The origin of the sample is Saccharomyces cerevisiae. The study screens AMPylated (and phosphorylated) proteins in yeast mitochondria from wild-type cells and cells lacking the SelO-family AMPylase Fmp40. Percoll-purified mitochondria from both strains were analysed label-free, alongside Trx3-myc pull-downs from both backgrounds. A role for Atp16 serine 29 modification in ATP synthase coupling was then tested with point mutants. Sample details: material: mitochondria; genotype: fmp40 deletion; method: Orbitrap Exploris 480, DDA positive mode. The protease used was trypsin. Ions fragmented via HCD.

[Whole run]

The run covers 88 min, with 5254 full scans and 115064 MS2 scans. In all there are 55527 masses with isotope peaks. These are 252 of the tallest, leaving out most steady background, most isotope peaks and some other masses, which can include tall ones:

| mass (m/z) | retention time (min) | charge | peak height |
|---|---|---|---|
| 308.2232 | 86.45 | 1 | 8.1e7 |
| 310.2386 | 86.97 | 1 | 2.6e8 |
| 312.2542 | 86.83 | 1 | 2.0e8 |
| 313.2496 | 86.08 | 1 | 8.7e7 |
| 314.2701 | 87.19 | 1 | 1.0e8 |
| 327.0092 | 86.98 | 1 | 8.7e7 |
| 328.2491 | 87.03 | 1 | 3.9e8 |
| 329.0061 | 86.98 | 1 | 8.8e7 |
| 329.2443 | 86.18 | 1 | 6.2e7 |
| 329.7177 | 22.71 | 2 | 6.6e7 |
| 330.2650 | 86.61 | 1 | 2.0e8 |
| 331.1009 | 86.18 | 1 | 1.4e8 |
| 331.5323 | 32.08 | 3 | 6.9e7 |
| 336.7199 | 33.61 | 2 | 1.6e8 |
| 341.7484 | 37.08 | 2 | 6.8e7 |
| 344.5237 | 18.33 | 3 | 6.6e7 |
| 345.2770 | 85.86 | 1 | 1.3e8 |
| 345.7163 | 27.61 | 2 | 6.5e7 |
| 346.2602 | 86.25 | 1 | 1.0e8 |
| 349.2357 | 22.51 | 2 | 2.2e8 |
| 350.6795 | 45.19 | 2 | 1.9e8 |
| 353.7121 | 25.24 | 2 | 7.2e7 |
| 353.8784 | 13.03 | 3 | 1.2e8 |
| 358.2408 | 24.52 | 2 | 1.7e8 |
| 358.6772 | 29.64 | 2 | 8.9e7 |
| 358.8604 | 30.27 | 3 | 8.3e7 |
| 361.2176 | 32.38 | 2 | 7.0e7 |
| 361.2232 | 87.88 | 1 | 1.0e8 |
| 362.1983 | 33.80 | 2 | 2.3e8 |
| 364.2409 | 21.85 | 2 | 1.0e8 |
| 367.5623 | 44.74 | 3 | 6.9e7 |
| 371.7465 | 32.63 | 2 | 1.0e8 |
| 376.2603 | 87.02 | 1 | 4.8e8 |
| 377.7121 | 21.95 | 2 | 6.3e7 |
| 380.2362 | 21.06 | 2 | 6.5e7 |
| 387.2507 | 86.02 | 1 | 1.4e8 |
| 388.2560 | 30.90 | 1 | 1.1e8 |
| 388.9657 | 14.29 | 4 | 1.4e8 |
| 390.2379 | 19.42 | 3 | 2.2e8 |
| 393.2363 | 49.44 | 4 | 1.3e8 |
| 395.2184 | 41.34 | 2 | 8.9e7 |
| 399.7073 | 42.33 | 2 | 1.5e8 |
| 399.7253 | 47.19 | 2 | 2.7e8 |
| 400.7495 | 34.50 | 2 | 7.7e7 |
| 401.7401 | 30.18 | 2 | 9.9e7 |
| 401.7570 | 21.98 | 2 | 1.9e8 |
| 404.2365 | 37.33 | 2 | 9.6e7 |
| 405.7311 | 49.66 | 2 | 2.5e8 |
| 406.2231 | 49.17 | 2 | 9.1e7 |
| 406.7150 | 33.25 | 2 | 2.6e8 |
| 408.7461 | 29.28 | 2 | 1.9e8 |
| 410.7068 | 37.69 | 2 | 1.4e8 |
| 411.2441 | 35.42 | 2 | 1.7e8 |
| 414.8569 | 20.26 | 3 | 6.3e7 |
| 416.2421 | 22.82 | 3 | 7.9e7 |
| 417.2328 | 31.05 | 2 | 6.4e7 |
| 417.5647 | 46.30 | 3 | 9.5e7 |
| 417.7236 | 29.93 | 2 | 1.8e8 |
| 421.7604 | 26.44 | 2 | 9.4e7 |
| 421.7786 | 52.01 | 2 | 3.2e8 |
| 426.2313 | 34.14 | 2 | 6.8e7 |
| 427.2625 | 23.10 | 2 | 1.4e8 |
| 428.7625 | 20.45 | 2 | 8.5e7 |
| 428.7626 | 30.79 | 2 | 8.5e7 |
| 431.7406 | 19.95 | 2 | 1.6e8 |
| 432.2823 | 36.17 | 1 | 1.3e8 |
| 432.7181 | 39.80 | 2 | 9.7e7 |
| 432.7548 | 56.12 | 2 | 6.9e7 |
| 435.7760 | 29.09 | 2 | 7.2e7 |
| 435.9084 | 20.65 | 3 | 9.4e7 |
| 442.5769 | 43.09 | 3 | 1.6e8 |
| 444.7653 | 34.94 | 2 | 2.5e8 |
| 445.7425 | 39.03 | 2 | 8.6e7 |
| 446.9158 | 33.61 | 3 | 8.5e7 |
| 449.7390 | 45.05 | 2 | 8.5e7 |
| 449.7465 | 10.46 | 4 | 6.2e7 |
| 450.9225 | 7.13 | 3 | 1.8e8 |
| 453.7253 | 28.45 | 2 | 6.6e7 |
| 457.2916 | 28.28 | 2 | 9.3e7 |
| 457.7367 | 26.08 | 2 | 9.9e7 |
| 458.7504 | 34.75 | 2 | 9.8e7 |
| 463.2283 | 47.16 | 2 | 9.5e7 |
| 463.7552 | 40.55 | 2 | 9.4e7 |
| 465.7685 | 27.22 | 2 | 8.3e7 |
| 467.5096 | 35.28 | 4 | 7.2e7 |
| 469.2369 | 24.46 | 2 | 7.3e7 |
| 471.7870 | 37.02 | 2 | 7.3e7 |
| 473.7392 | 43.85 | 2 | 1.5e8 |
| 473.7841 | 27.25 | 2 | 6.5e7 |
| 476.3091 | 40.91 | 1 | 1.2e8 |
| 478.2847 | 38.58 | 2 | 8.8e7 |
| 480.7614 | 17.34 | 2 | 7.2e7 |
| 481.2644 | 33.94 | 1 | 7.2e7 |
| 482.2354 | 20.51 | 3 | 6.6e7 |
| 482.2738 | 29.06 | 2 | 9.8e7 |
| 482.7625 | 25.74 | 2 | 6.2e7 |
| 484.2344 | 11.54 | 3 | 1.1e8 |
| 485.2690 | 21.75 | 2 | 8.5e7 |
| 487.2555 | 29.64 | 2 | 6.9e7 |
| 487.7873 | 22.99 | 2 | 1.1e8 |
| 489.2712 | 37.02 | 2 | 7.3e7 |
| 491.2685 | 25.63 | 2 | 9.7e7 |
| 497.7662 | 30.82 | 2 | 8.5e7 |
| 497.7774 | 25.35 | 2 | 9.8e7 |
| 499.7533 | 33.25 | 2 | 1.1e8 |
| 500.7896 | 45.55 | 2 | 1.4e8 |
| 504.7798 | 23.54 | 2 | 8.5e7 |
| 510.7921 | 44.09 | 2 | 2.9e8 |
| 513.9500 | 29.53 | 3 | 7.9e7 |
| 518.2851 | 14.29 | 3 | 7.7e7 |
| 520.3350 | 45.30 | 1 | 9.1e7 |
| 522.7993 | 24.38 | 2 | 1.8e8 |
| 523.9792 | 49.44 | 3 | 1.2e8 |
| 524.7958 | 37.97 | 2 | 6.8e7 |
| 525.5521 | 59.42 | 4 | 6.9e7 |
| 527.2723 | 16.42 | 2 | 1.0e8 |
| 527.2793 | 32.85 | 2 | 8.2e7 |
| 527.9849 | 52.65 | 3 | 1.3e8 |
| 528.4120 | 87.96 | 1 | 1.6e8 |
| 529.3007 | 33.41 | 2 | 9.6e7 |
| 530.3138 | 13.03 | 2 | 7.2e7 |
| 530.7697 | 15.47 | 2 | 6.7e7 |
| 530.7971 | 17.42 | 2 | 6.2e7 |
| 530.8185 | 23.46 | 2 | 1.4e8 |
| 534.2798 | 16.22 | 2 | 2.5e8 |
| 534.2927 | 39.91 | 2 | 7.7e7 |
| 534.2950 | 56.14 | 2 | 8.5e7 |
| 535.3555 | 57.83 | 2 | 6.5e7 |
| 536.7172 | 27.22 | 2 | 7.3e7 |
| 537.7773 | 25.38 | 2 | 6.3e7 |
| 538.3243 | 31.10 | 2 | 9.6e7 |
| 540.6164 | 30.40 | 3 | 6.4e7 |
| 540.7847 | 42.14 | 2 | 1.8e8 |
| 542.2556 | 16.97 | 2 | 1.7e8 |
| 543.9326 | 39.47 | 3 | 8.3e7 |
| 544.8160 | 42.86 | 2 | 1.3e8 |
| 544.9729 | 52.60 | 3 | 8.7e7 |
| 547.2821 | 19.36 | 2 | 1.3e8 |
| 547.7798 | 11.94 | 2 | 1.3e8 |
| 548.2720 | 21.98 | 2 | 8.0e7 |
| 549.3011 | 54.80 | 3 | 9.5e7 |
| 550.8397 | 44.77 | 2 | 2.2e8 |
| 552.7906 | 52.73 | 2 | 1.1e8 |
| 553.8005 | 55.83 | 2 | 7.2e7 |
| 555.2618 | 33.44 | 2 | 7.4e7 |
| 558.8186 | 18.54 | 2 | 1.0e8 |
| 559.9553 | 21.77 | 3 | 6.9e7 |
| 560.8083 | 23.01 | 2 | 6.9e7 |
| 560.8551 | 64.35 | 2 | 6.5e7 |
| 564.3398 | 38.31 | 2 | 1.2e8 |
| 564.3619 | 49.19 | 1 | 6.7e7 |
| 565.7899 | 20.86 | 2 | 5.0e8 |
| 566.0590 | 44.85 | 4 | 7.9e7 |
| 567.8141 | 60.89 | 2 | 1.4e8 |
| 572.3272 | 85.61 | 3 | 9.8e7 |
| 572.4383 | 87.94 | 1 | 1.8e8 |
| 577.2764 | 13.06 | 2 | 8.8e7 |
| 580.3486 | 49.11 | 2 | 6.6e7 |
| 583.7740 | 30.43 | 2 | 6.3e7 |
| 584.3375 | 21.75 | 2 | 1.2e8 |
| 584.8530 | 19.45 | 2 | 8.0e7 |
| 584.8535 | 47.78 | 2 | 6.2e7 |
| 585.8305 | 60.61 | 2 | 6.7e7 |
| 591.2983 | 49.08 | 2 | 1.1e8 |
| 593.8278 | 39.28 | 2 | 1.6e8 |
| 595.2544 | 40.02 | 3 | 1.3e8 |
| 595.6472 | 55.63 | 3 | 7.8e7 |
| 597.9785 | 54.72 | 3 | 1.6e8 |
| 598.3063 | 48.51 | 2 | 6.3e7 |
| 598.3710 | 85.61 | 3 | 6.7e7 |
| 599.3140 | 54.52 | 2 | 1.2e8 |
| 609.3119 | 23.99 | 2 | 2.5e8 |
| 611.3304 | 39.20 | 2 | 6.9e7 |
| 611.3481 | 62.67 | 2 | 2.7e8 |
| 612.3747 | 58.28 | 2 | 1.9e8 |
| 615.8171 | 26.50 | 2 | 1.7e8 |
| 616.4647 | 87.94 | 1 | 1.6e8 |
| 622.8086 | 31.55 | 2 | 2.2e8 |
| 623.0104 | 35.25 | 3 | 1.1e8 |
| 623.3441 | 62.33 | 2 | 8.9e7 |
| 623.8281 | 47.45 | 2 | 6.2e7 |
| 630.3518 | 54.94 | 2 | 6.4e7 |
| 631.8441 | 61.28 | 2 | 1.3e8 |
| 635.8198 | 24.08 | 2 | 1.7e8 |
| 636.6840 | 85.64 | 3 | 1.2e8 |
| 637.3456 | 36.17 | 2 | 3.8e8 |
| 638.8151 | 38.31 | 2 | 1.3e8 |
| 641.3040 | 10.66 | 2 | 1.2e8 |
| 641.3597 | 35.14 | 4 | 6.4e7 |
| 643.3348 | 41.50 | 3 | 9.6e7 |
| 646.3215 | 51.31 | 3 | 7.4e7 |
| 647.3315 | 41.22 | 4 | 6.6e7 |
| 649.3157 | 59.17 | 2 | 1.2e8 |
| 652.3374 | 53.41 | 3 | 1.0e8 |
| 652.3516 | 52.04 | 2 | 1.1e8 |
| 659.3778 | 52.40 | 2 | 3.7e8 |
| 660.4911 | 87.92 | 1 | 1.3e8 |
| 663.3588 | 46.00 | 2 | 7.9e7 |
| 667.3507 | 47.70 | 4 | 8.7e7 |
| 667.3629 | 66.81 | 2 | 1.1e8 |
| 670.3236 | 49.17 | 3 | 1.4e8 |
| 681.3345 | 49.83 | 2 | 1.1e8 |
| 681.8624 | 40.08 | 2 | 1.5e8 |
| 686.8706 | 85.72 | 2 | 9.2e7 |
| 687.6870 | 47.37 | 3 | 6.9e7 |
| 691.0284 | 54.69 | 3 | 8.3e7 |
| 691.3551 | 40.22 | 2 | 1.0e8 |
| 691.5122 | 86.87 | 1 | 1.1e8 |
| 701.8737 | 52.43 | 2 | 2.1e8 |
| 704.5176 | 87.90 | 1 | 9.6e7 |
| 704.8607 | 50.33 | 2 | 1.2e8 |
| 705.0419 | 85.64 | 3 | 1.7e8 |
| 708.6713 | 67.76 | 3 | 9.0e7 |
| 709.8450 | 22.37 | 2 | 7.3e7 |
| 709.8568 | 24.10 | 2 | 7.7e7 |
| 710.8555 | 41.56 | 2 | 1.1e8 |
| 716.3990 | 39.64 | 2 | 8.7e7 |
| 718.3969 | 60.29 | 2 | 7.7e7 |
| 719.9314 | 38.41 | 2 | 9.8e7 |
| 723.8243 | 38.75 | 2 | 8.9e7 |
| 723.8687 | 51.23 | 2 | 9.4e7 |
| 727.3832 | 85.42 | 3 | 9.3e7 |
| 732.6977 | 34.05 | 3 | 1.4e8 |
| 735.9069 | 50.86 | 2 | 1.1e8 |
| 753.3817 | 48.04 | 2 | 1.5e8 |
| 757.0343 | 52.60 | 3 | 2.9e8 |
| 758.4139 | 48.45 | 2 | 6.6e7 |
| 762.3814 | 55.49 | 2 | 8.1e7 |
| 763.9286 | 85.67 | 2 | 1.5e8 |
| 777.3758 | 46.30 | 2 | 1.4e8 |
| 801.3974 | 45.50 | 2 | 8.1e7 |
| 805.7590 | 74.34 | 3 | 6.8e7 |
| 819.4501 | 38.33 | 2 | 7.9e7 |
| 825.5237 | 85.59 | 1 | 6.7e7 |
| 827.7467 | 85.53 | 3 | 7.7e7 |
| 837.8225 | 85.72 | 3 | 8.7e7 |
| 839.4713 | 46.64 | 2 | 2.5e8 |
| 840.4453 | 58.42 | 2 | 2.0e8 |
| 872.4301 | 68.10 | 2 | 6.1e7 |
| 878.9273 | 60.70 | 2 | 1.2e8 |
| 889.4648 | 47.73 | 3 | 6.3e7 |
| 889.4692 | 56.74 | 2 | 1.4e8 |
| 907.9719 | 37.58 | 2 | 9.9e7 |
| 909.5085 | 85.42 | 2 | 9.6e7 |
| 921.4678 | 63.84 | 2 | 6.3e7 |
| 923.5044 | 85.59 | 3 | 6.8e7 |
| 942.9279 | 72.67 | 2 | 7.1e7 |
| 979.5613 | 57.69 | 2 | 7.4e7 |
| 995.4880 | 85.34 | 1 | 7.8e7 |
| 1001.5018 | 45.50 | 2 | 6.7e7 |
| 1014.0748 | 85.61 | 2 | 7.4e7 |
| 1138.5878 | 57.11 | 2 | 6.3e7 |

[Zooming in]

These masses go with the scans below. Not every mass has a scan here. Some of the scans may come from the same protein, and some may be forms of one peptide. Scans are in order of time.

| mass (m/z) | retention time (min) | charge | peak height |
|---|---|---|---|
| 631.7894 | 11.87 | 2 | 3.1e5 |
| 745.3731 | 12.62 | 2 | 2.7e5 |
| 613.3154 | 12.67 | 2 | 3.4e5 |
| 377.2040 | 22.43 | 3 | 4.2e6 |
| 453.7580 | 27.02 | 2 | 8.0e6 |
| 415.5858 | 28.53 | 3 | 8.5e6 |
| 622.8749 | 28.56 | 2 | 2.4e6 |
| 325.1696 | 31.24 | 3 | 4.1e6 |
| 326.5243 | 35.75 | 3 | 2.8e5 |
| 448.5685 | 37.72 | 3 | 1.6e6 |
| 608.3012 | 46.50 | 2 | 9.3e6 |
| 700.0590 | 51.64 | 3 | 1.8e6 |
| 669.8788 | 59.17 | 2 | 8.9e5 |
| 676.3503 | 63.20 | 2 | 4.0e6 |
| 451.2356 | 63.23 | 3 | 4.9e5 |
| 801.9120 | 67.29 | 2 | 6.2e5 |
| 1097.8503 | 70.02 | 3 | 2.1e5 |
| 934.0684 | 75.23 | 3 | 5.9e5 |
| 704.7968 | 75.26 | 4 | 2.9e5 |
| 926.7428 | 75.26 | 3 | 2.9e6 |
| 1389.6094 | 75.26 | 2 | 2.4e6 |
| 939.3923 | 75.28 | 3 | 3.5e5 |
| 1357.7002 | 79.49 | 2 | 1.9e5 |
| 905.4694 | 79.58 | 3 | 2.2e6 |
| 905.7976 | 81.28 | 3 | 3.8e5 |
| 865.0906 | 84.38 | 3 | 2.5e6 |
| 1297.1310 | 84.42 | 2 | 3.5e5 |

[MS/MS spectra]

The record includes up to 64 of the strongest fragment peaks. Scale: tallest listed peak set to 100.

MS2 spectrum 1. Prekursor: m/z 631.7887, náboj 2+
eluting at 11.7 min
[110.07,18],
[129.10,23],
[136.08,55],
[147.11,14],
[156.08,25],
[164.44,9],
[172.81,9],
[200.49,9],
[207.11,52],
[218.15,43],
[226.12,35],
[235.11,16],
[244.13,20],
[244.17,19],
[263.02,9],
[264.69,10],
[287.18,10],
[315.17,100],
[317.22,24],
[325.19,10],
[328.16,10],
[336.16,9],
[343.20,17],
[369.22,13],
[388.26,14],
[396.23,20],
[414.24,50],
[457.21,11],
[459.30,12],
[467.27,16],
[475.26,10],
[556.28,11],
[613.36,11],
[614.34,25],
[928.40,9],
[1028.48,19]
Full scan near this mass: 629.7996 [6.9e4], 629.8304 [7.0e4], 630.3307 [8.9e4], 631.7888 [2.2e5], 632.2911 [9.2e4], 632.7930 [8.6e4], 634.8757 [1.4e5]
Identified fragments: {"y1 +H": 156.08, "y3 +TA": 328.16, "y4 +E": 457.21, "y5 +V": 556.28, "y9": 1028.48, "b2 +AY": 235.11, "b3 +T": 336.16, "a2": 207.11, "imm. H": 110.07, "imm. Y": 136.08}
Assignment: AYTEQNVETAH - 80%

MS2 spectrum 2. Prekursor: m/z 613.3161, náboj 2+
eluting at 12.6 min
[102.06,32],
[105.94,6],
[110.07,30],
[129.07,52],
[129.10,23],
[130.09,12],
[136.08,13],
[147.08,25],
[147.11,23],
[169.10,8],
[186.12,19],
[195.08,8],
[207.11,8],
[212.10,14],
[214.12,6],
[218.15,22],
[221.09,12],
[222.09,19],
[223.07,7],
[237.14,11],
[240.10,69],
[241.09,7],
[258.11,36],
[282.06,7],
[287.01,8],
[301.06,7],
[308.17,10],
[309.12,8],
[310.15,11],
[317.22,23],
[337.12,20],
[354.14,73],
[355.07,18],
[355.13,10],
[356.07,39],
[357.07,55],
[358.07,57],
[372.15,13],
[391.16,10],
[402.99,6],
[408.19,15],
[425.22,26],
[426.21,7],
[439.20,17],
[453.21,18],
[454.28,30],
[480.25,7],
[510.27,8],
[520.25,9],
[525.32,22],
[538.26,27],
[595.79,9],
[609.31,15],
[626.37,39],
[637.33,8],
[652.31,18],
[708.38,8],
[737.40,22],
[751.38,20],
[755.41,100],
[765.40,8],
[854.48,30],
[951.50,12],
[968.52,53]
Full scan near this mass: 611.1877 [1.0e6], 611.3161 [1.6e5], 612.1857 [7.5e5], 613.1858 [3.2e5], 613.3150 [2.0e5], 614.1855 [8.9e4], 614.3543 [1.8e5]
Identified fragments: {"y1 +K": 147.11, "y2 +A": 218.15, "y3 +V": 317.22, "y4 +H": 454.28, "y5 +A": 525.32, "y6 +T": 626.37, "y7 +E": 755.41, "y8 +V": 854.48, "y9 +N": 968.52, "b2 +EQ": 258.11, "b3 +N": 372.15, "y1-H2O": 129.10, "y1-NH3": 130.09, "y7-H2O": 737.40, "y9-NH3": 951.50, "b2-H2O": 240.10, "b2-NH3": 241.09, "b3-H2O": 354.14, "b3-NH3": 355.13, "b4-H2O": 453.21, "a1": 102.06, "internal NV-CO": 186.12, "internal NV": 214.12, "internal HV": 237.14, "internal AHV": 308.17, "internal TAH": 310.15, "internal ETAH": 439.20, "imm. H": 110.07}
Assignment: EQNVETAHVAK - 99%

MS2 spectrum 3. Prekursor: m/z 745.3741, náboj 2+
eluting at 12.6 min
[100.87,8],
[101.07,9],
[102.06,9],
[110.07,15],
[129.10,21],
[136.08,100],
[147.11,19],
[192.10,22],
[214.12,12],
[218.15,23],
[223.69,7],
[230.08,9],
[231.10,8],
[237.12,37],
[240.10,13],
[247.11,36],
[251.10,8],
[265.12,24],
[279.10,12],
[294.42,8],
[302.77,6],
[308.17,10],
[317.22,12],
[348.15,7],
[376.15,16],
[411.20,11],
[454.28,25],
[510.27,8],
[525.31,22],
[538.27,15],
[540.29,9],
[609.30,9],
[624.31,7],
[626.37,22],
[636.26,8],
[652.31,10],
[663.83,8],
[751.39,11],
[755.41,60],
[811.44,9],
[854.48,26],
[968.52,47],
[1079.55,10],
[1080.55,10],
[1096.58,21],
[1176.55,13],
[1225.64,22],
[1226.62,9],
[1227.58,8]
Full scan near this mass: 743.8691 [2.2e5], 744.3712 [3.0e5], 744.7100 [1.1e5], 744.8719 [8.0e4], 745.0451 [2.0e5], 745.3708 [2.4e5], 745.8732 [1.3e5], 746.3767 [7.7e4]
Compared with scan 2, the neutral mass is about 264.12 Da heavier. Shared peaks include scan 2's y2, y3, y4, y5, y6, y7, y8 and y9. Shifted by that mass: scan 2's b3 to 636.26 (b5 here).
Identified fragments: {"y1 +K": 147.11, "y2 +A": 218.15, "y3 +V": 317.22, "y4 +H": 454.28, "y5 +A": 525.31, "y6 +T": 626.37, "y7 +E": 755.41, "y8 +V": 854.48, "y9 +N": 968.52, "y10 +Q": 1096.58, "y11 +E": 1225.64, "y12 2+ +T": 663.83, "b2 +YT": 265.12, "b5 +EQN": 636.26, "y1-H2O": 129.10, "y10-NH3": 1079.55, "y10-NH3 2+": 540.29, "b2-H2O": 247.11, "b3-H2O": 376.15, "a2": 237.12, "internal NV": 214.12, "internal TE": 231.10, "internal AHV": 308.17, "imm. Q": 101.07, "imm. E": 102.06, "imm. H": 110.07, "imm. Y": 136.08, "y10-NH3 isotope": 1080.55}
Assignment: YTEQNVETAHVAK - 99%

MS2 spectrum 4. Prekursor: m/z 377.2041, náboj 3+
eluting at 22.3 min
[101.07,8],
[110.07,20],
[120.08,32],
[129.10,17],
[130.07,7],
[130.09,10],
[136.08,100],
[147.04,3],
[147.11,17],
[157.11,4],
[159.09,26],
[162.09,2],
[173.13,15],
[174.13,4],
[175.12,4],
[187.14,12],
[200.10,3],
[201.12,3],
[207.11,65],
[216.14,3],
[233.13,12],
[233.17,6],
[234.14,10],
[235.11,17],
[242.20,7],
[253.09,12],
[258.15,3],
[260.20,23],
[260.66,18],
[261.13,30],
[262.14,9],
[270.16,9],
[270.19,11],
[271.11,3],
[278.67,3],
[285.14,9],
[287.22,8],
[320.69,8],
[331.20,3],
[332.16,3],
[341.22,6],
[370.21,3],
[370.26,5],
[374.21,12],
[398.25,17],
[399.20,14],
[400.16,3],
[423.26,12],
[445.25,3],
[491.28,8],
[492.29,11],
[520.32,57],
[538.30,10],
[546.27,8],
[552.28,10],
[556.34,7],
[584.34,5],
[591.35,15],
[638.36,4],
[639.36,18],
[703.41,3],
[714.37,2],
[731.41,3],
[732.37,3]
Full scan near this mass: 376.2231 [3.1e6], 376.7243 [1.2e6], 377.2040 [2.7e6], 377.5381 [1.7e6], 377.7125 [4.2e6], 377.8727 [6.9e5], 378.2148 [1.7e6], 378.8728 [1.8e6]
Identified fragments: {"y1 +K": 147.11, "y2 +D": 262.14, "y3 +H": 399.20, "y3 2+": 200.10, "y4 +F": 546.27, "b2 +RI": 270.19, "b3 +Q": 398.25, "b4 +W": 584.34, "b5 +F": 731.41, "y1-H2O": 129.10, "y1-NH3": 130.09, "b5-NH3": 714.37, "a2": 242.20, "a3": 370.26, "a4": 556.34, "a5": 703.41, "internal FHD": 400.16, "imm. Q": 101.07, "imm. H": 110.07, "imm. F": 120.08, "imm. W": 159.09}
Assignment: RIQWFHDK - 99%

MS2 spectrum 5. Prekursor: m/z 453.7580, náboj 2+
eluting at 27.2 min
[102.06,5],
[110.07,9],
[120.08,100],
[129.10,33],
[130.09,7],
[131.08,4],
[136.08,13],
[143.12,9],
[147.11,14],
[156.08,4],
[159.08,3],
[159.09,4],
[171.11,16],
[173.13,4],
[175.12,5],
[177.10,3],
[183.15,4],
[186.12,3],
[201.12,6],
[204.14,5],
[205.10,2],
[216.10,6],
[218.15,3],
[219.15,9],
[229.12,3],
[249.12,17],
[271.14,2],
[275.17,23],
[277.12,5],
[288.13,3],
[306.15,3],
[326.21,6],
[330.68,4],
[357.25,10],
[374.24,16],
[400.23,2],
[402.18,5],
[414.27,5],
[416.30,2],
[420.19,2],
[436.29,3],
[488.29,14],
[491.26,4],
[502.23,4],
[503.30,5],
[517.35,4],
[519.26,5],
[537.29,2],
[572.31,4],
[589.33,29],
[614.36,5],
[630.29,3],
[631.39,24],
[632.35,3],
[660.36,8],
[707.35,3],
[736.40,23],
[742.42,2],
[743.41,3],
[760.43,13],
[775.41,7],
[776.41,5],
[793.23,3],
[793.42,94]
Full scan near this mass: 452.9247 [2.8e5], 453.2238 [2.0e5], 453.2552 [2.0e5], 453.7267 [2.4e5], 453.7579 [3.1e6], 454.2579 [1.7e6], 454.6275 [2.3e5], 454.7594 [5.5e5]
Identified fragments: {"y1 +K": 147.11, "y2 +A": 218.15, "y3 +G": 275.17, "y4 +V": 374.24, "y5 +N": 488.29, "y6 +T": 589.33, "y7 +F": 736.40, "y8 +G": 793.42, "b2 +IG": 171.11, "b6": 632.35, "y1-H2O": 129.10, "y1-NH3": 130.09, "y2-NH3": 201.12, "y6-NH3": 572.31, "y8-H2O": 775.41, "a2": 143.12, "internal GF-CO": 177.10, "internal GF": 205.10, "internal TN": 216.10, "internal FT": 249.12, "internal NVG": 271.14, "internal GFT-H2O": 288.13, "internal GFT": 306.15, "internal GFTN": 420.19, "imm. F": 120.08}
Assignment: IGFTNVGAK - 99%

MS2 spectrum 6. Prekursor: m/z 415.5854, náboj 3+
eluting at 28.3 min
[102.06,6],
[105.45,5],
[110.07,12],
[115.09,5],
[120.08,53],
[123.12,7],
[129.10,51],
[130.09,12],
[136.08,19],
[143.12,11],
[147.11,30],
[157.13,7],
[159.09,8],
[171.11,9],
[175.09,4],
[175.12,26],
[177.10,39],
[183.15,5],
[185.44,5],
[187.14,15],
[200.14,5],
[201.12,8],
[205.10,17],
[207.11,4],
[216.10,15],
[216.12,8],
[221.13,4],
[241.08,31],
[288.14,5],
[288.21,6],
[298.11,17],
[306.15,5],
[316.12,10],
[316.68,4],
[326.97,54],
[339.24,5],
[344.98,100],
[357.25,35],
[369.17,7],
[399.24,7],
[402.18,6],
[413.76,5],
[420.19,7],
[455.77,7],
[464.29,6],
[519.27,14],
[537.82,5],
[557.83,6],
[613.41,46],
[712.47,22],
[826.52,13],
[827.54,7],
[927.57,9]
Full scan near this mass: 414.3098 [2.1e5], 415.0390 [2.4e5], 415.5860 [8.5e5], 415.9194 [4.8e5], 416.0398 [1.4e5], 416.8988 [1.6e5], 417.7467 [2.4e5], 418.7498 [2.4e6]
Against scan 5, this peptide measures about 338.23 Da heavier. The peaks in common include scan 5's b2 and y1. Moved by the same mass: that scan's y3 to 613.41 (y6 here), y4 to 712.47 (y7 here), y5 to 826.52 (y8 here), y6 to 927.57 (y9 here).
Identified fragments: {"y1 +K": 147.11, "y3 +PL": 357.25, "y6 +GAK": 613.41, "y7 +V": 712.47, "y8 +N": 826.52, "y8 2+": 413.76, "y9 +T": 927.57, "y9 2+": 464.29, "y10 2+ +F": 537.82, "b2 +IG": 171.11, "y1-H2O": 129.10, "y1-NH3": 130.09, "y3-H2O": 339.24, "y9-NH3 2+": 455.77, "a2": 143.12, "internal GFT-H2O": 288.14, "internal GFT": 306.15, "internal GFTN": 420.19, "imm. F": 120.08}
Assignment: IGFTNVGAKPLK - 99%

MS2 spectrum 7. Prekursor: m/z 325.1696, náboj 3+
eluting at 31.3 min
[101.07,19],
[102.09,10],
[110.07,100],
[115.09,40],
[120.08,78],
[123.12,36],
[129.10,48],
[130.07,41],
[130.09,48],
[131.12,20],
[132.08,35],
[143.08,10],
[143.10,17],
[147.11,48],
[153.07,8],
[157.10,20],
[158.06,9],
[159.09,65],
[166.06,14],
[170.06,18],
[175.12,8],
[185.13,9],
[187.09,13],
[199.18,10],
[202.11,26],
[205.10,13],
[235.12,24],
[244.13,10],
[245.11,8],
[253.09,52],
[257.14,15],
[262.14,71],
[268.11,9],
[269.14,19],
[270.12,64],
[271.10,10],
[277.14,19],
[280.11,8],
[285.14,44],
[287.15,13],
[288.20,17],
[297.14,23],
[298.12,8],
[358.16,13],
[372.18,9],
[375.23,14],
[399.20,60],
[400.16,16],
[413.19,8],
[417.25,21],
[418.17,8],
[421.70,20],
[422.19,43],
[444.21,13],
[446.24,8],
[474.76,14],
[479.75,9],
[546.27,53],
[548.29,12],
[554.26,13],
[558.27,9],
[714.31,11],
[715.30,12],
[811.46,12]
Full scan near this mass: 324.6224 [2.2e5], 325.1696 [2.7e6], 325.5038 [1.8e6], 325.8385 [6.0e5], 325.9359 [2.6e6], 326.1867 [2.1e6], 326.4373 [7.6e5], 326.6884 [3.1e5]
Relative to scan 4, this peptide measures about 156.10 Da lighter. Recurring here: scan 4's y1, y2, y3 and y4.
Identified fragments: {"y1 +K": 147.11, "y2 +D": 262.14, "y3 +H": 399.20, "y4 +F": 546.27, "y1-H2O": 129.10, "y1-NH3": 130.09, "y2-H2O": 244.13, "y2-NH3": 245.11, "y5-NH3 2+": 358.16, "y6-H2O 2+": 421.70, "y6-NH3 2+": 422.19, "b4-NH3": 558.27, "internal HD": 253.09, "internal FH-CO": 257.14, "internal FH": 285.14, "internal FHD": 400.16, "imm. Q": 101.07, "imm. H": 110.07, "imm. F": 120.08, "imm. W": 159.09}
Assignment: IQWFHDK - 90%

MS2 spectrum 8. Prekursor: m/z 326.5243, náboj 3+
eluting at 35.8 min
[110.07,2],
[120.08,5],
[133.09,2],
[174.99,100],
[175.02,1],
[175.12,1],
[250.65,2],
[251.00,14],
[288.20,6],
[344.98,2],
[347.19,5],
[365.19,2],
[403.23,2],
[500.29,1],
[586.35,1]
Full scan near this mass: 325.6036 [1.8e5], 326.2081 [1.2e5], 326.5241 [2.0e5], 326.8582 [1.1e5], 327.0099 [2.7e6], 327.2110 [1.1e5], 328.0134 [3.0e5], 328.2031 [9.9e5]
Identified fragments: {"y1 +R": 175.12, "y2 +L": 288.20, "y3 +D": 403.23, "y4 +P": 500.29, "y4 2+": 250.65, "b3 +HLN": 365.19, "b3-H2O": 347.19, "imm. H": 110.07}
Assignment: HLNIPDLR - 90%

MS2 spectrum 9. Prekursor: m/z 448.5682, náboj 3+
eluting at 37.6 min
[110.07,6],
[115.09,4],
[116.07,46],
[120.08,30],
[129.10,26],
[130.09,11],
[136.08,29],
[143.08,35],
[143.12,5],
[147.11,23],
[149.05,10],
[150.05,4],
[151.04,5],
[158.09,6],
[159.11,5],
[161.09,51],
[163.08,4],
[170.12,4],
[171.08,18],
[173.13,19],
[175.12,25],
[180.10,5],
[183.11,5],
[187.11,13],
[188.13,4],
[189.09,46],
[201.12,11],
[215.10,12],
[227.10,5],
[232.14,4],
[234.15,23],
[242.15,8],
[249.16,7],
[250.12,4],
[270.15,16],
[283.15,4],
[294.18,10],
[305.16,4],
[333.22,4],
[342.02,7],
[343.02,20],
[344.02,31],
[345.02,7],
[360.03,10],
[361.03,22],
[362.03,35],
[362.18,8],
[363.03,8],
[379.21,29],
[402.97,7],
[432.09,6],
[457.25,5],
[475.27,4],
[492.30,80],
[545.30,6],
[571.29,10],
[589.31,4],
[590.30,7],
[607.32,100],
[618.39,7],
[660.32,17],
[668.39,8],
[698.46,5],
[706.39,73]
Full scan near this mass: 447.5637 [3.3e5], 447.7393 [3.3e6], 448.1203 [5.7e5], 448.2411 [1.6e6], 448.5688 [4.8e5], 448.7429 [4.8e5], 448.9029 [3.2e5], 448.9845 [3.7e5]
Identified fragments: {"y1 +K": 147.11, "y2 +F": 294.18, "y3 +Y": 457.25, "y4 +N": 571.29, "b5": 545.30, "b6 +D": 660.32, "y1-H2O": 129.10, "y1-NH3": 130.09, "imm. F": 120.08, "imm. Y": 136.08}
Assignment: KLTSDDLNYFK - 90%

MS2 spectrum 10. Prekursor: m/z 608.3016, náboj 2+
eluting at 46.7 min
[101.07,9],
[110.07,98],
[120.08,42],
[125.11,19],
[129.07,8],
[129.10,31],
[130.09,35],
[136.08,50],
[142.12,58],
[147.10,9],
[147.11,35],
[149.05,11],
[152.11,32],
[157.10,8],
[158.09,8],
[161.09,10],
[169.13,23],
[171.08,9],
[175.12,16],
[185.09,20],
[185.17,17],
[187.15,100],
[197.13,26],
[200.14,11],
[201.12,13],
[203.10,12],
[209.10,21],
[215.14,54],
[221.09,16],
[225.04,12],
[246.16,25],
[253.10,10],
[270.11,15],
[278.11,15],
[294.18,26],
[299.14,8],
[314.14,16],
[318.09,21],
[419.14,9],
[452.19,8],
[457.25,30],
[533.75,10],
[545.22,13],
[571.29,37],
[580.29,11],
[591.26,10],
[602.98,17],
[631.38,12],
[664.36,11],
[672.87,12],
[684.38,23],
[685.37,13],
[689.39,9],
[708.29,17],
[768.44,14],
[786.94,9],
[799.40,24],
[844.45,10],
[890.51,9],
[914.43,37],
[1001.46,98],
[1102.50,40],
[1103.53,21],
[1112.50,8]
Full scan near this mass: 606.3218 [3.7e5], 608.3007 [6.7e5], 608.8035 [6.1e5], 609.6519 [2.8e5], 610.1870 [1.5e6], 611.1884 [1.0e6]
Relative to scan 9, the neutral mass is about 128.09 Da lighter. Recurring here: scan 9's y1, y2, y3 and y4.
Identified fragments: {"y1 +K": 147.11, "y2 +F": 294.18, "y3 +Y": 457.25, "y4 +N": 571.29, "y5 +L": 684.38, "y6 +D": 799.40, "y7 +D": 914.43, "y8 +S": 1001.46, "b2 +LT": 215.14, "y1-H2O": 129.10, "y1-NH3": 130.09, "b2-H2O": 197.13, "a2": 187.15, "internal NY": 278.11, "internal SDD": 318.09, "internal TSDD": 419.14, "imm. F": 120.08, "imm. Y": 136.08}
Assignment: LTSDDLNYFK - 99%

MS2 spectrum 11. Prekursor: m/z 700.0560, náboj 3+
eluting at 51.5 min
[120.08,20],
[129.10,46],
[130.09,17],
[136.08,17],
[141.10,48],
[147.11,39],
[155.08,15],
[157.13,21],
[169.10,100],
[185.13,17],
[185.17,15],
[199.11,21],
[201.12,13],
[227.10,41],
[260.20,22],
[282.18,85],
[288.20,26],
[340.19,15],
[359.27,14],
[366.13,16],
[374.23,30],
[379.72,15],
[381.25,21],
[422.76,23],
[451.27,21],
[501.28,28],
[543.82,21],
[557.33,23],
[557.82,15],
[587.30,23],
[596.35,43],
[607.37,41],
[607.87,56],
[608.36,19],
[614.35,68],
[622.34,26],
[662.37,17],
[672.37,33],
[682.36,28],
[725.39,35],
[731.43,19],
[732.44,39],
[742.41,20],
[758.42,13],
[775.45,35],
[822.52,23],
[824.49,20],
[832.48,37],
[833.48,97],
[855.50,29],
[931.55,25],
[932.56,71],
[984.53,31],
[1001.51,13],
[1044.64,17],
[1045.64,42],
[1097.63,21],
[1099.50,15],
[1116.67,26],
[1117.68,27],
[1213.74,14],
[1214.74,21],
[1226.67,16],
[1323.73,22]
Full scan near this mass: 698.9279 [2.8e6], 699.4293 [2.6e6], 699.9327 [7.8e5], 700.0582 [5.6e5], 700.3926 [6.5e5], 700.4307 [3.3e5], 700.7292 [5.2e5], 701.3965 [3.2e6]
Identified fragments: {"y1 +K": 147.11, "y2 +L": 260.20, "y5 +PEA": 557.33, "y6 +G": 614.35, "y7 +Q": 742.41, "y8 +L": 855.50, "y9 +E": 984.53, "y10 +L": 1097.63, "y11 +E": 1226.67, "y12 +P": 1323.73, "b4": 451.27, "b6 +PN": 662.37, "b7 +L": 775.45, "b9 2+ +PE": 501.28, "b10 2+ +L": 557.82, "b11 2+ +E": 622.34, "y1-H2O": 129.10, "y1-NH3": 130.09, "y6-H2O": 596.35, "y7-NH3": 725.39, "b7-NH3": 758.42, "b7-NH3 2+": 379.72, "internal LPE": 340.19}
Assignment: PPQKPNLPELELQGPEALK - 99%

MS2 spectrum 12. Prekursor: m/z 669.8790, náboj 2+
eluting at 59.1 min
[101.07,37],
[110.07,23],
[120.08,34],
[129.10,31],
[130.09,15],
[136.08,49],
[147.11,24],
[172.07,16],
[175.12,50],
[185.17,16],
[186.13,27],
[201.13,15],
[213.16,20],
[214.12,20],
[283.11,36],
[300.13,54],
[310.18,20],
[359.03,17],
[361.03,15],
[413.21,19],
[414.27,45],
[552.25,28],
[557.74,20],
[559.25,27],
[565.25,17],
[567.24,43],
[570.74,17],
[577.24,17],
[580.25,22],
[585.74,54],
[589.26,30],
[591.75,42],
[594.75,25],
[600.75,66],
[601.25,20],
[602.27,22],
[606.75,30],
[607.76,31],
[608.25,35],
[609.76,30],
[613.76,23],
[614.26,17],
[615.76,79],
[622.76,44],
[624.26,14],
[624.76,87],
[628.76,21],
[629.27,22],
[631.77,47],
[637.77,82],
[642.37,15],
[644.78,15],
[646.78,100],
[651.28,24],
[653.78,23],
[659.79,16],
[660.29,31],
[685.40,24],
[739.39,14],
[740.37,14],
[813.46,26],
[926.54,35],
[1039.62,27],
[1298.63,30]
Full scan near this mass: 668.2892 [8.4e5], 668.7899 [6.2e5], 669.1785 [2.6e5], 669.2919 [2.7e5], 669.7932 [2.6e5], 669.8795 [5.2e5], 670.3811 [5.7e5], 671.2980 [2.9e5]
Identified fragments: {"y1 +K": 147.11, "y2 +Y": 310.18, "y5 +YVL": 685.40, "y6 +Q": 813.46, "y7 +I": 926.54, "y8 +L": 1039.62, "b2 +NG": 172.07, "b3 +Q": 300.13, "b4 +L": 413.21, "y1-H2O": 129.10, "y1-NH3": 130.09, "b3-NH3": 283.11, "imm. Q": 101.07, "imm. Y": 136.08}
Assignment: NGQLIQYVLYK - 99%

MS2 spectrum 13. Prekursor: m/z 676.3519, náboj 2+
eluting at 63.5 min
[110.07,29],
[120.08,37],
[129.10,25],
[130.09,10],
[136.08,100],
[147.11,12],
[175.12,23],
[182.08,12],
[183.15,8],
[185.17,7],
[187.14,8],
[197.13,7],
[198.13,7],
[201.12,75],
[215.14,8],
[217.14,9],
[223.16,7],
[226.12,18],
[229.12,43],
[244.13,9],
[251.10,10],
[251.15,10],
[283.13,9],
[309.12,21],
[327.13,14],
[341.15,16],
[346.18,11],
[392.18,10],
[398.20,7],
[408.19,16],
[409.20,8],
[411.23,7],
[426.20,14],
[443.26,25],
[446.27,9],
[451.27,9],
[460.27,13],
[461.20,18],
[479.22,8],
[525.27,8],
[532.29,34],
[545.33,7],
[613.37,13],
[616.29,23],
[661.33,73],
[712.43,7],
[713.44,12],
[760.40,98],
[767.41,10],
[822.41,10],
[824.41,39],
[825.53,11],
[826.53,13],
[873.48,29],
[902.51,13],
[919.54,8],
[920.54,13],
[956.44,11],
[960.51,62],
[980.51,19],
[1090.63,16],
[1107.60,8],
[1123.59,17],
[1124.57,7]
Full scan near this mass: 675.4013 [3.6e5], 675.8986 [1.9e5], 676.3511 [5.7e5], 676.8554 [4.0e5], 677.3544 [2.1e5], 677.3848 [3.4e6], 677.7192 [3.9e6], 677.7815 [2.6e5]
Identified fragments: {"y1 +R": 175.12, "y5": 532.29, "y6 +E": 661.33, "y7 +V": 760.40, "y8 +L": 873.48, "y9 +S": 960.51, "y10 +Y": 1123.59, "b2 +DL": 229.12, "b3 +Y": 392.18, "b4 +S": 479.22, "b4-H2O": 461.20, "a2": 201.12, "internal YS": 251.10, "imm. Y": 136.08}
Assignment: DLYSLVEATNAR - 99%

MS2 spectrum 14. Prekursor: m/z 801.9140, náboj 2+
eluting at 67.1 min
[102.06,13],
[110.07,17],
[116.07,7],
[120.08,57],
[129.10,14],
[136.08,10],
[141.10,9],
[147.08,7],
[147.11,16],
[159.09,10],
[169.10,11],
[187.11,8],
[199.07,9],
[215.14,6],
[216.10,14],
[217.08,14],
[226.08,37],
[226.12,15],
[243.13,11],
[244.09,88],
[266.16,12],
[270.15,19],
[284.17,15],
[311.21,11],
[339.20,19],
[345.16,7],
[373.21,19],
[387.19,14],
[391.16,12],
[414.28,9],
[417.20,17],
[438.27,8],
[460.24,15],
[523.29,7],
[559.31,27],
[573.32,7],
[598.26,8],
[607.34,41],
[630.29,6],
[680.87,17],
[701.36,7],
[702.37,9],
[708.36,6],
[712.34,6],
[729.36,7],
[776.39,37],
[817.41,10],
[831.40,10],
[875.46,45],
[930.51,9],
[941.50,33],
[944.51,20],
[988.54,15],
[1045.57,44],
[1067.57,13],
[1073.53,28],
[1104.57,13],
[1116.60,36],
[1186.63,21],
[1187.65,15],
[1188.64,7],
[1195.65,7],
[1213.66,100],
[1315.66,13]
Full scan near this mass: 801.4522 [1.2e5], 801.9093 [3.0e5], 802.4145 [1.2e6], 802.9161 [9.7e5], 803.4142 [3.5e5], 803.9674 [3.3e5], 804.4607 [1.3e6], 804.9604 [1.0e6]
Identified fragments: {"y1 +K": 147.11, "y3 +PE": 373.21, "y4 +S": 460.24, "y5 +L": 573.32, "y6 +E": 702.37, "y7 +E": 831.40, "y8 +L": 944.51, "y9 +E": 1073.53, "y10 +I": 1186.63, "y11 +E": 1315.66, "b4": 417.20, "y1-H2O": 129.10, "b3-H2O": 270.15, "a2": 147.08, "imm. E": 102.06}
Assignment: SSLEIELEELSPEK - 99%

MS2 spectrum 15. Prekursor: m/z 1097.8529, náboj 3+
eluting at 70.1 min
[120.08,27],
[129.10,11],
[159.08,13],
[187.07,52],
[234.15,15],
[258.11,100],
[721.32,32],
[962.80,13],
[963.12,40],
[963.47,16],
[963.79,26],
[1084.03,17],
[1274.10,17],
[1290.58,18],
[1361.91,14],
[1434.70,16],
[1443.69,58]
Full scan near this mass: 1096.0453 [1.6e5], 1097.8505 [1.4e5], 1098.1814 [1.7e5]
Identified fragments: {"y2 +SK": 234.15, "y22 2+": 1274.10, "y25 2+ +PLE": 1443.69, "b2 +DA": 187.07, "b3 +A": 258.11, "y1-H2O": 129.10, "a2": 159.08, "internal PLEDEH": 721.32, "imm. F": 120.08}
Assignment: DAAFPLEDEHPFYILIETSGSNKDHDDSK picked at isotope +1 - 60%

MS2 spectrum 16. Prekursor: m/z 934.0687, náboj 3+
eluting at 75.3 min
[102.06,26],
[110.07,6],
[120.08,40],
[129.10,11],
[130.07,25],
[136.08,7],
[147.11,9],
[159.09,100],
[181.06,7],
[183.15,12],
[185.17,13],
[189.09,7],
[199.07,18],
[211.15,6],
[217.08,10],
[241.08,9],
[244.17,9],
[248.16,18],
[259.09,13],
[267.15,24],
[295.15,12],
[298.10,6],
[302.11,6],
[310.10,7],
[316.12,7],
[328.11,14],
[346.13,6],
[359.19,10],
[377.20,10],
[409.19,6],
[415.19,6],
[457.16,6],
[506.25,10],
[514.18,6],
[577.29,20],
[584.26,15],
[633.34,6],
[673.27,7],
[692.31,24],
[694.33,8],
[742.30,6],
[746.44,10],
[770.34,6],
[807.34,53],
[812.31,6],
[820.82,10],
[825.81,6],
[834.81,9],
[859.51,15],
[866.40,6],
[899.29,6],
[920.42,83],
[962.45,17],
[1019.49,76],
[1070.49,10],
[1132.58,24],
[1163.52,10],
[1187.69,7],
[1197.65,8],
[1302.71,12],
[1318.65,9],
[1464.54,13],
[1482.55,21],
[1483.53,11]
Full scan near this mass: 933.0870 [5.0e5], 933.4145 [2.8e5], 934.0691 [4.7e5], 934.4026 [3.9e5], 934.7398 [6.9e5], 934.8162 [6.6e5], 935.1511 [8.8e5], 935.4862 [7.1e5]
Identified fragments: {"y1 +K": 147.11, "y2 +T": 248.16, "y3 +E": 377.20, "y4 +E": 506.25, "y5 +A": 577.29, "y6 +D": 692.31, "y7 +D": 807.34, "y8 +L": 920.42, "y9 +V": 1019.49, "y10 +L": 1132.58, "y11 +W": 1318.65, "y18 2+": 1070.49, "y20 2+ +GE": 1163.52, "b2 +ES": 217.08, "b3 +E": 346.13, "b8": 899.29, "b13": 1482.55, "y1-H2O": 129.10, "y3-H2O": 359.19, "b2-H2O": 199.07, "b3-H2O": 328.11, "b4-H2O": 457.16, "b5-H2O": 514.18, "b13-H2O": 1464.54, "a1": 102.06, "a2": 189.09, "internal PI-CO": 183.15, "internal PI": 211.15, "internal EE-H2O": 241.08, "internal EE": 259.09, "internal EEG-H2O": 298.10, "internal DW": 302.11, "internal EEG": 316.12, "internal PIEED": 584.26, "internal PIEEDW": 770.34, "imm. W": 159.09}
Assignment: ESEEGESEPIEEDWLVLDDAEETK + a sodium ion in place of a proton (+21.982 Da) (site open) - 90%

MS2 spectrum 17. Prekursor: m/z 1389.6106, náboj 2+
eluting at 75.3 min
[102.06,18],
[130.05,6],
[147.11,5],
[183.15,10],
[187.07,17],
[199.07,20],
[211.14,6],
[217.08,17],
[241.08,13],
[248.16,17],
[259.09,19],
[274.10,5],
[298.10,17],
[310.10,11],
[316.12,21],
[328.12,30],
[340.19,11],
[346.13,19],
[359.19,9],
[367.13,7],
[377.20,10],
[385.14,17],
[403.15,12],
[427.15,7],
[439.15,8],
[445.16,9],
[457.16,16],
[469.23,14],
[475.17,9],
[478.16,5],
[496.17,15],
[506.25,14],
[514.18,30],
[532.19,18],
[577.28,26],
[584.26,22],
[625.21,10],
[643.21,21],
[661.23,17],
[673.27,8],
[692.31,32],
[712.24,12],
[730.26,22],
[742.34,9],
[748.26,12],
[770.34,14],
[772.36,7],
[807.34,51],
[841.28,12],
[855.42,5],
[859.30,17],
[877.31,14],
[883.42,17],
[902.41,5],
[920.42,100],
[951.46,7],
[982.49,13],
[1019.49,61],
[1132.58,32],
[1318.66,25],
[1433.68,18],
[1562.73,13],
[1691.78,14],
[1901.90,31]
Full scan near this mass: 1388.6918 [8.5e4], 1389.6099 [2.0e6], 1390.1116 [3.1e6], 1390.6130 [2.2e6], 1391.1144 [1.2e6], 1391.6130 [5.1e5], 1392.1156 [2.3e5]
Relative to scan 16, the neutral mass is about 21.98 Da lighter. Recurring here: that scan's y4, y5, y6, y7, y8, y9, y10 and y11. Moved by the same mass: that scan's b8 to 877.31.
Identified fragments: {"y1 +K": 147.11, "y2 +T": 248.16, "y3 +E": 377.20, "y4 +E": 506.25, "y5 +A": 577.28, "y6 +D": 692.31, "y7 +D": 807.34, "y8 +L": 920.42, "y9 +V": 1019.49, "y10 +L": 1132.58, "y11 +W": 1318.66, "y12 +D": 1433.68, "y13 +E": 1562.73, "y14 +E": 1691.78, "y16 +PI": 1901.90, "y16 2+": 951.46, "b2 +ES": 217.08, "b3 +E": 346.13, "b4 +E": 475.17, "b5 +G": 532.19, "b6 +E": 661.23, "b7 +S": 748.26, "b8 +E": 877.31, "y3-H2O": 359.19, "y8-H2O": 902.41, "b2-H2O": 199.07, "b3-H2O": 328.12, "b4-H2O": 457.16, "b5-H2O": 514.18, "b7-H2O": 730.26, "b8-H2O": 859.30, "a1": 102.06, "internal PI-CO": 183.15, "internal EG": 187.07, "internal PI": 211.14, "internal EE-H2O": 241.08, "internal EE": 259.09, "internal GES": 274.10, "internal EEG-H2O": 298.10, "internal EEG": 316.12, "internal EPI": 340.19, "internal SEEG": 403.15, "internal EEGE": 445.16, "internal EPIE": 469.23, "internal PIEED": 584.26, "internal PIEEDW": 770.34}
Assignment: ESEEGESEPIEEDWLVLDDAEETK - 99%

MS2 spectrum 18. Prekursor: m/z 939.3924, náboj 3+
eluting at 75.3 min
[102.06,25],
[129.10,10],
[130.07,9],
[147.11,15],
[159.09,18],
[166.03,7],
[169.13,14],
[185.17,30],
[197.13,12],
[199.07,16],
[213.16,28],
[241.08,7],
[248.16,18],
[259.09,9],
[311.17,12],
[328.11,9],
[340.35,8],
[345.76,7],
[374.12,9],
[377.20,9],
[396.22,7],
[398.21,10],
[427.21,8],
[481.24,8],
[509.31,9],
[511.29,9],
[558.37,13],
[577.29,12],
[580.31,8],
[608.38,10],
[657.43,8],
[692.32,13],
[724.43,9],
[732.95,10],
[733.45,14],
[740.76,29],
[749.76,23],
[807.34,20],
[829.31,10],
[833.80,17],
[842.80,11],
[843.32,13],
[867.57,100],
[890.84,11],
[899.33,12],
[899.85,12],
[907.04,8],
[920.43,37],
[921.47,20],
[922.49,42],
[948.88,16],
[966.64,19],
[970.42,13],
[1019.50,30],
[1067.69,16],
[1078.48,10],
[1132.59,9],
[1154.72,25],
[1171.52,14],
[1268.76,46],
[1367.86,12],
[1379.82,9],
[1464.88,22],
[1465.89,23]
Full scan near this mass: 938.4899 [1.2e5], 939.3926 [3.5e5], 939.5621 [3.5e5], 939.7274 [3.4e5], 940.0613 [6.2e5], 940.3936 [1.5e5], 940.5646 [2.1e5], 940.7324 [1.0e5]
Relative to scan 17, the neutral mass is about 37.95 Da heavier. Recurring here: scan 17's y2, y3, y5, y6, y7, y8, y9 and y10. Shifted by that mass, divided by the ion's charge: that scan's y16 2+ to 970.42.
Identified fragments: {"y1 +K": 147.11, "y2 +T": 248.16, "y3 +E": 377.20, "y5 +AE": 577.29, "y6 +D": 692.32, "y7 +D": 807.34, "y8 +L": 920.43, "y9 +V": 1019.50, "y10 +L": 1132.59, "y16 2+": 970.42, "y18 2+ +SE": 1078.48, "y20 2+ +GE": 1171.52, "y1-H2O": 129.10, "b2-H2O": 199.07, "b3-H2O": 328.11, "a1": 102.06, "imm. W": 159.09}
Assignment: ESEEGESEPIEEDWLVLDDAEETK with a calcium ion in place of two protons (+37.947 Da); the site is not settled - 90%

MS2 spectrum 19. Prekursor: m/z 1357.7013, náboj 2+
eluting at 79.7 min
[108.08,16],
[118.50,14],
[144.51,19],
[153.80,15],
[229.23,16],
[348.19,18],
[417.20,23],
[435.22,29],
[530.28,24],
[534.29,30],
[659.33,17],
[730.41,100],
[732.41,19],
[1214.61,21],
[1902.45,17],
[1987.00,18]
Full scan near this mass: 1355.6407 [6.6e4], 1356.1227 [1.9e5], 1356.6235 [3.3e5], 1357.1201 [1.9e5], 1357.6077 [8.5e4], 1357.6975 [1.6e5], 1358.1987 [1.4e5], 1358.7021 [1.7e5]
Identified fragments: {"y3 +NSK": 348.19, "y4 +S": 435.22, "y5 +V": 534.29, "y7 +PV": 730.41, "b4": 417.20, "b5 +I": 530.28, "b6 +E": 659.33}
Assignment: SSLEIELEELSPEKDWVPVVSNSK - 90%

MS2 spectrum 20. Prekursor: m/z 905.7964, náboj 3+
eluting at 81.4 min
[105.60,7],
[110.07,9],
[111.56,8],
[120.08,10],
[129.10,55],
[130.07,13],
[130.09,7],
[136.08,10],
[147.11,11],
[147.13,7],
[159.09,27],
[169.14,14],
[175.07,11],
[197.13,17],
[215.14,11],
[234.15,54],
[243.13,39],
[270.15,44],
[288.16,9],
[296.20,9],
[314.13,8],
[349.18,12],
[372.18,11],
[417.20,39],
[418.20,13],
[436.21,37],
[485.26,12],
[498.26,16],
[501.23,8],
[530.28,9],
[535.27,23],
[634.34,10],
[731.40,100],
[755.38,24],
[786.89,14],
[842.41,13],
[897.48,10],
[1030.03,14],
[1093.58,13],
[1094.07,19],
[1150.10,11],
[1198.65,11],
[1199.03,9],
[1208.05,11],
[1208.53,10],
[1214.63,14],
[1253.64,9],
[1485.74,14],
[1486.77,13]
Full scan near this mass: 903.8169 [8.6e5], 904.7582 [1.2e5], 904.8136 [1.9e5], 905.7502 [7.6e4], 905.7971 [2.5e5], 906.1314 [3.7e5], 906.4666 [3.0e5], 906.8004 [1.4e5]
Compared with scan 19, the neutral mass is about 0.98 Da heavier. The peaks in common include scan 19's b4 and b5. Shifted by that mass: that scan's y3 to 349.18, y4 to 436.21, y5 to 535.27, y7 to 731.40.
Identified fragments: {"y1 +K": 147.11, "y2 +S": 234.15, "y3 +N(deam)": 349.18, "y4 +S": 436.21, "y5 +V": 535.27, "y6 +V": 634.34, "y7 +P": 731.40, "y13": 1485.74, "y14 2+ +S": 786.89, "y20 2+": 1150.10, "y21 2+ +E": 1214.63, "b2 +SS": 175.07, "b3 +L": 288.16, "b4 +E": 417.20, "b5 +I": 530.28, "y1-H2O": 129.10, "y1-NH3": 130.09, "y4-H2O": 418.20, "b3-H2O": 270.15, "internal VP-CO": 169.14, "internal VP": 197.13, "internal LE-CO": 215.14, "internal LE": 243.13, "internal VPV": 296.20, "internal SPE": 314.13, "internal EIE": 372.18, "internal LEIE": 485.26, "internal PEKDWV": 755.38, "imm. W": 159.09}
Assignment: SSLEIELEELSPEKDWVPVVSN(deam)SK - 99%

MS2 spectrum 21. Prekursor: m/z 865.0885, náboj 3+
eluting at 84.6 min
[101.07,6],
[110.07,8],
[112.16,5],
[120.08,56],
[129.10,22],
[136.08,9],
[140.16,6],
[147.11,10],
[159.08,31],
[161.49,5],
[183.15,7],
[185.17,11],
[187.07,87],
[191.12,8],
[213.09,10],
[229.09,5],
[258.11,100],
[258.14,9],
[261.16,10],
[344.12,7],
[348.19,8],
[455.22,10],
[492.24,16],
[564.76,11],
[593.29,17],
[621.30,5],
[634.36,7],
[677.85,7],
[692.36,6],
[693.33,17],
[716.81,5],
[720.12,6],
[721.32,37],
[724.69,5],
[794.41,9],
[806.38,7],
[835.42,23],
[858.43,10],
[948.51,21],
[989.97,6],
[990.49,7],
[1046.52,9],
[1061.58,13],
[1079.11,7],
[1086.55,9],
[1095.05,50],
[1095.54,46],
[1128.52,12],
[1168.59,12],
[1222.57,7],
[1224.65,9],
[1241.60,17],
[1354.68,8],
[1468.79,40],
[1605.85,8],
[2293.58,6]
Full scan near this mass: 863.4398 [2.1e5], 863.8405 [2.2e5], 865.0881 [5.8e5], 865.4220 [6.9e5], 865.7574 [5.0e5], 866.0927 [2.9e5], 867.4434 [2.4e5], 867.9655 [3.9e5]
Identified fragments: {"y1 +K": 147.11, "y2 +N": 261.16, "y3 +S": 348.19, "y5 +SG": 492.24, "y6 +T": 593.29, "y8 +IE": 835.42, "y9 +L": 948.51, "y10 +I": 1061.58, "y11 +Y": 1224.65, "y13 +PF": 1468.79, "y14 +H": 1605.85, "y17 2+ +EDE": 989.97, "y18 2+ +L": 1046.52, "y19 2+ +P": 1095.05, "y20 2+ +F": 1168.59, "b2 +DA": 187.07, "b3 +A": 258.11, "b11": 1222.57, "y1-H2O": 129.10, "y12-NH3": 1354.68, "y12-NH3 2+": 677.85, "y14-H2O 2+": 794.41, "y19-NH3 2+": 1086.55, "a2": 159.08, "internal PLED": 455.22, "internal PFYIL": 634.36, "internal PLEDEH": 721.32, "imm. H": 110.07, "imm. F": 120.08, "imm. Y": 136.08}
Assignment: DAAFPLEDEHPFYILIETSGSNK - 99%

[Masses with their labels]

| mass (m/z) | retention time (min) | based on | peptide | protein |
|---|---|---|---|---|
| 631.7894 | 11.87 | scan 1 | AYTEQNVETAH (uncertain) | ATP14, if the peptide is right |
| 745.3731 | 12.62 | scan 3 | YTEQNVETAHVAK | ATP14 |
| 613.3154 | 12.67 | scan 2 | EQNVETAHVAK | ATP14 |
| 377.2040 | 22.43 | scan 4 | RIQWFHDK | MRPL10 |
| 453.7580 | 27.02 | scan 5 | IGFTNVGAK | MRPL10 |
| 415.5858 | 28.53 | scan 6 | IGFTNVGAKPLK | MRPL10 |
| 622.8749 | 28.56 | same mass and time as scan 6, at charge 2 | IGFTNVGAKPLK | MRPL10 |
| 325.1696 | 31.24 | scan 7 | IQWFHDK | MRPL10 |
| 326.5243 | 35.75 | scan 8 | HLNIPDLR | YFR035W-A |
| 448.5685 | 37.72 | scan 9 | KLTSDDLNYFK | DLD2 |
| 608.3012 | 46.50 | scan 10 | LTSDDLNYFK | DLD2 |
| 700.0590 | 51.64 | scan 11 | PPQKPNLPELELQGPEALK | ATP14 |
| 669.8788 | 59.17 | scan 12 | NGQLIQYVLYK | AIM39 |
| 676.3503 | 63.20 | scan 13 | DLYSLVEATNAR | DLD2 |
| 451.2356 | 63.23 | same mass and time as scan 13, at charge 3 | DLYSLVEATNAR | DLD2 |
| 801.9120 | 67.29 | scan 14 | SSLEIELEELSPEK | MRPL10 |
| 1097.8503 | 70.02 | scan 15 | DAAFPLEDEHPFYILIETSGSNKDHDDSK picked at isotope +1 (uncertain) | DLD2, if the peptide is right |
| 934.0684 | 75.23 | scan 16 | ESEEGESEPIEEDWLVLDDAEETK, carrying a sodium ion in place of a proton (+21.982 Da) at an undetermined site | ATP14 |
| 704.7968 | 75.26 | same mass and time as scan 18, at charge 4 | ESEEGESEPIEEDWLVLDDAEETK with a calcium ion in place of two protons (+37.947 Da); the site is not settled | ATP14 |
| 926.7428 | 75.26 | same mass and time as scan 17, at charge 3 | ESEEGESEPIEEDWLVLDDAEETK | ATP14 |
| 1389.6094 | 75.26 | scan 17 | ESEEGESEPIEEDWLVLDDAEETK | ATP14 |
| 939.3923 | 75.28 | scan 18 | ESEEGESEPIEEDWLVLDDAEETK, carrying a calcium ion in place of two protons (+37.947 Da) at an undetermined site | ATP14 |
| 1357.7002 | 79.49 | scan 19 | SSLEIELEELSPEKDWVPVVSNSK | MRPL10 |
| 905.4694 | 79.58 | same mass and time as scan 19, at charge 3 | SSLEIELEELSPEKDWVPVVSNSK | MRPL10 |
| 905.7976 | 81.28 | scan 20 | SSLEIELEELSPEKDWVPVVSN(deam)SK | MRPL10 |
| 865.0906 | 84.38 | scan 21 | DAAFPLEDEHPFYILIETSGSNK | DLD2 |
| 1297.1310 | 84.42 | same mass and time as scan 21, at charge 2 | DAAFPLEDEHPFYILIETSGSNK | DLD2 |

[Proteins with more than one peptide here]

- Scans 2, 3, 11, 16, 17 and 18: 4 peptides of ATP synthase subunit H, mitochondrial (ATP14, Q12349). These scans cover residues 65-83 and 85-121 of its 124 residues. Scan 1 may belong here too.
- Scans 4, 5, 6, 7, 14, 19 and 20: 6 peptides of Large ribosomal subunit protein uL15m (MRPL10, P36520). These scans cover residues 120-131, 137-144 and 290-313 of its 322 residues.
- Scans 9, 10, 13 and 21: 4 peptides of D-2-hydroxyglutarate--pyruvate transhydrogenase DLD2 (DLD2, P46681). These scans cover residues 60-70, 329-351 and 414-425 of its 530 residues. Scan 15 may belong here too.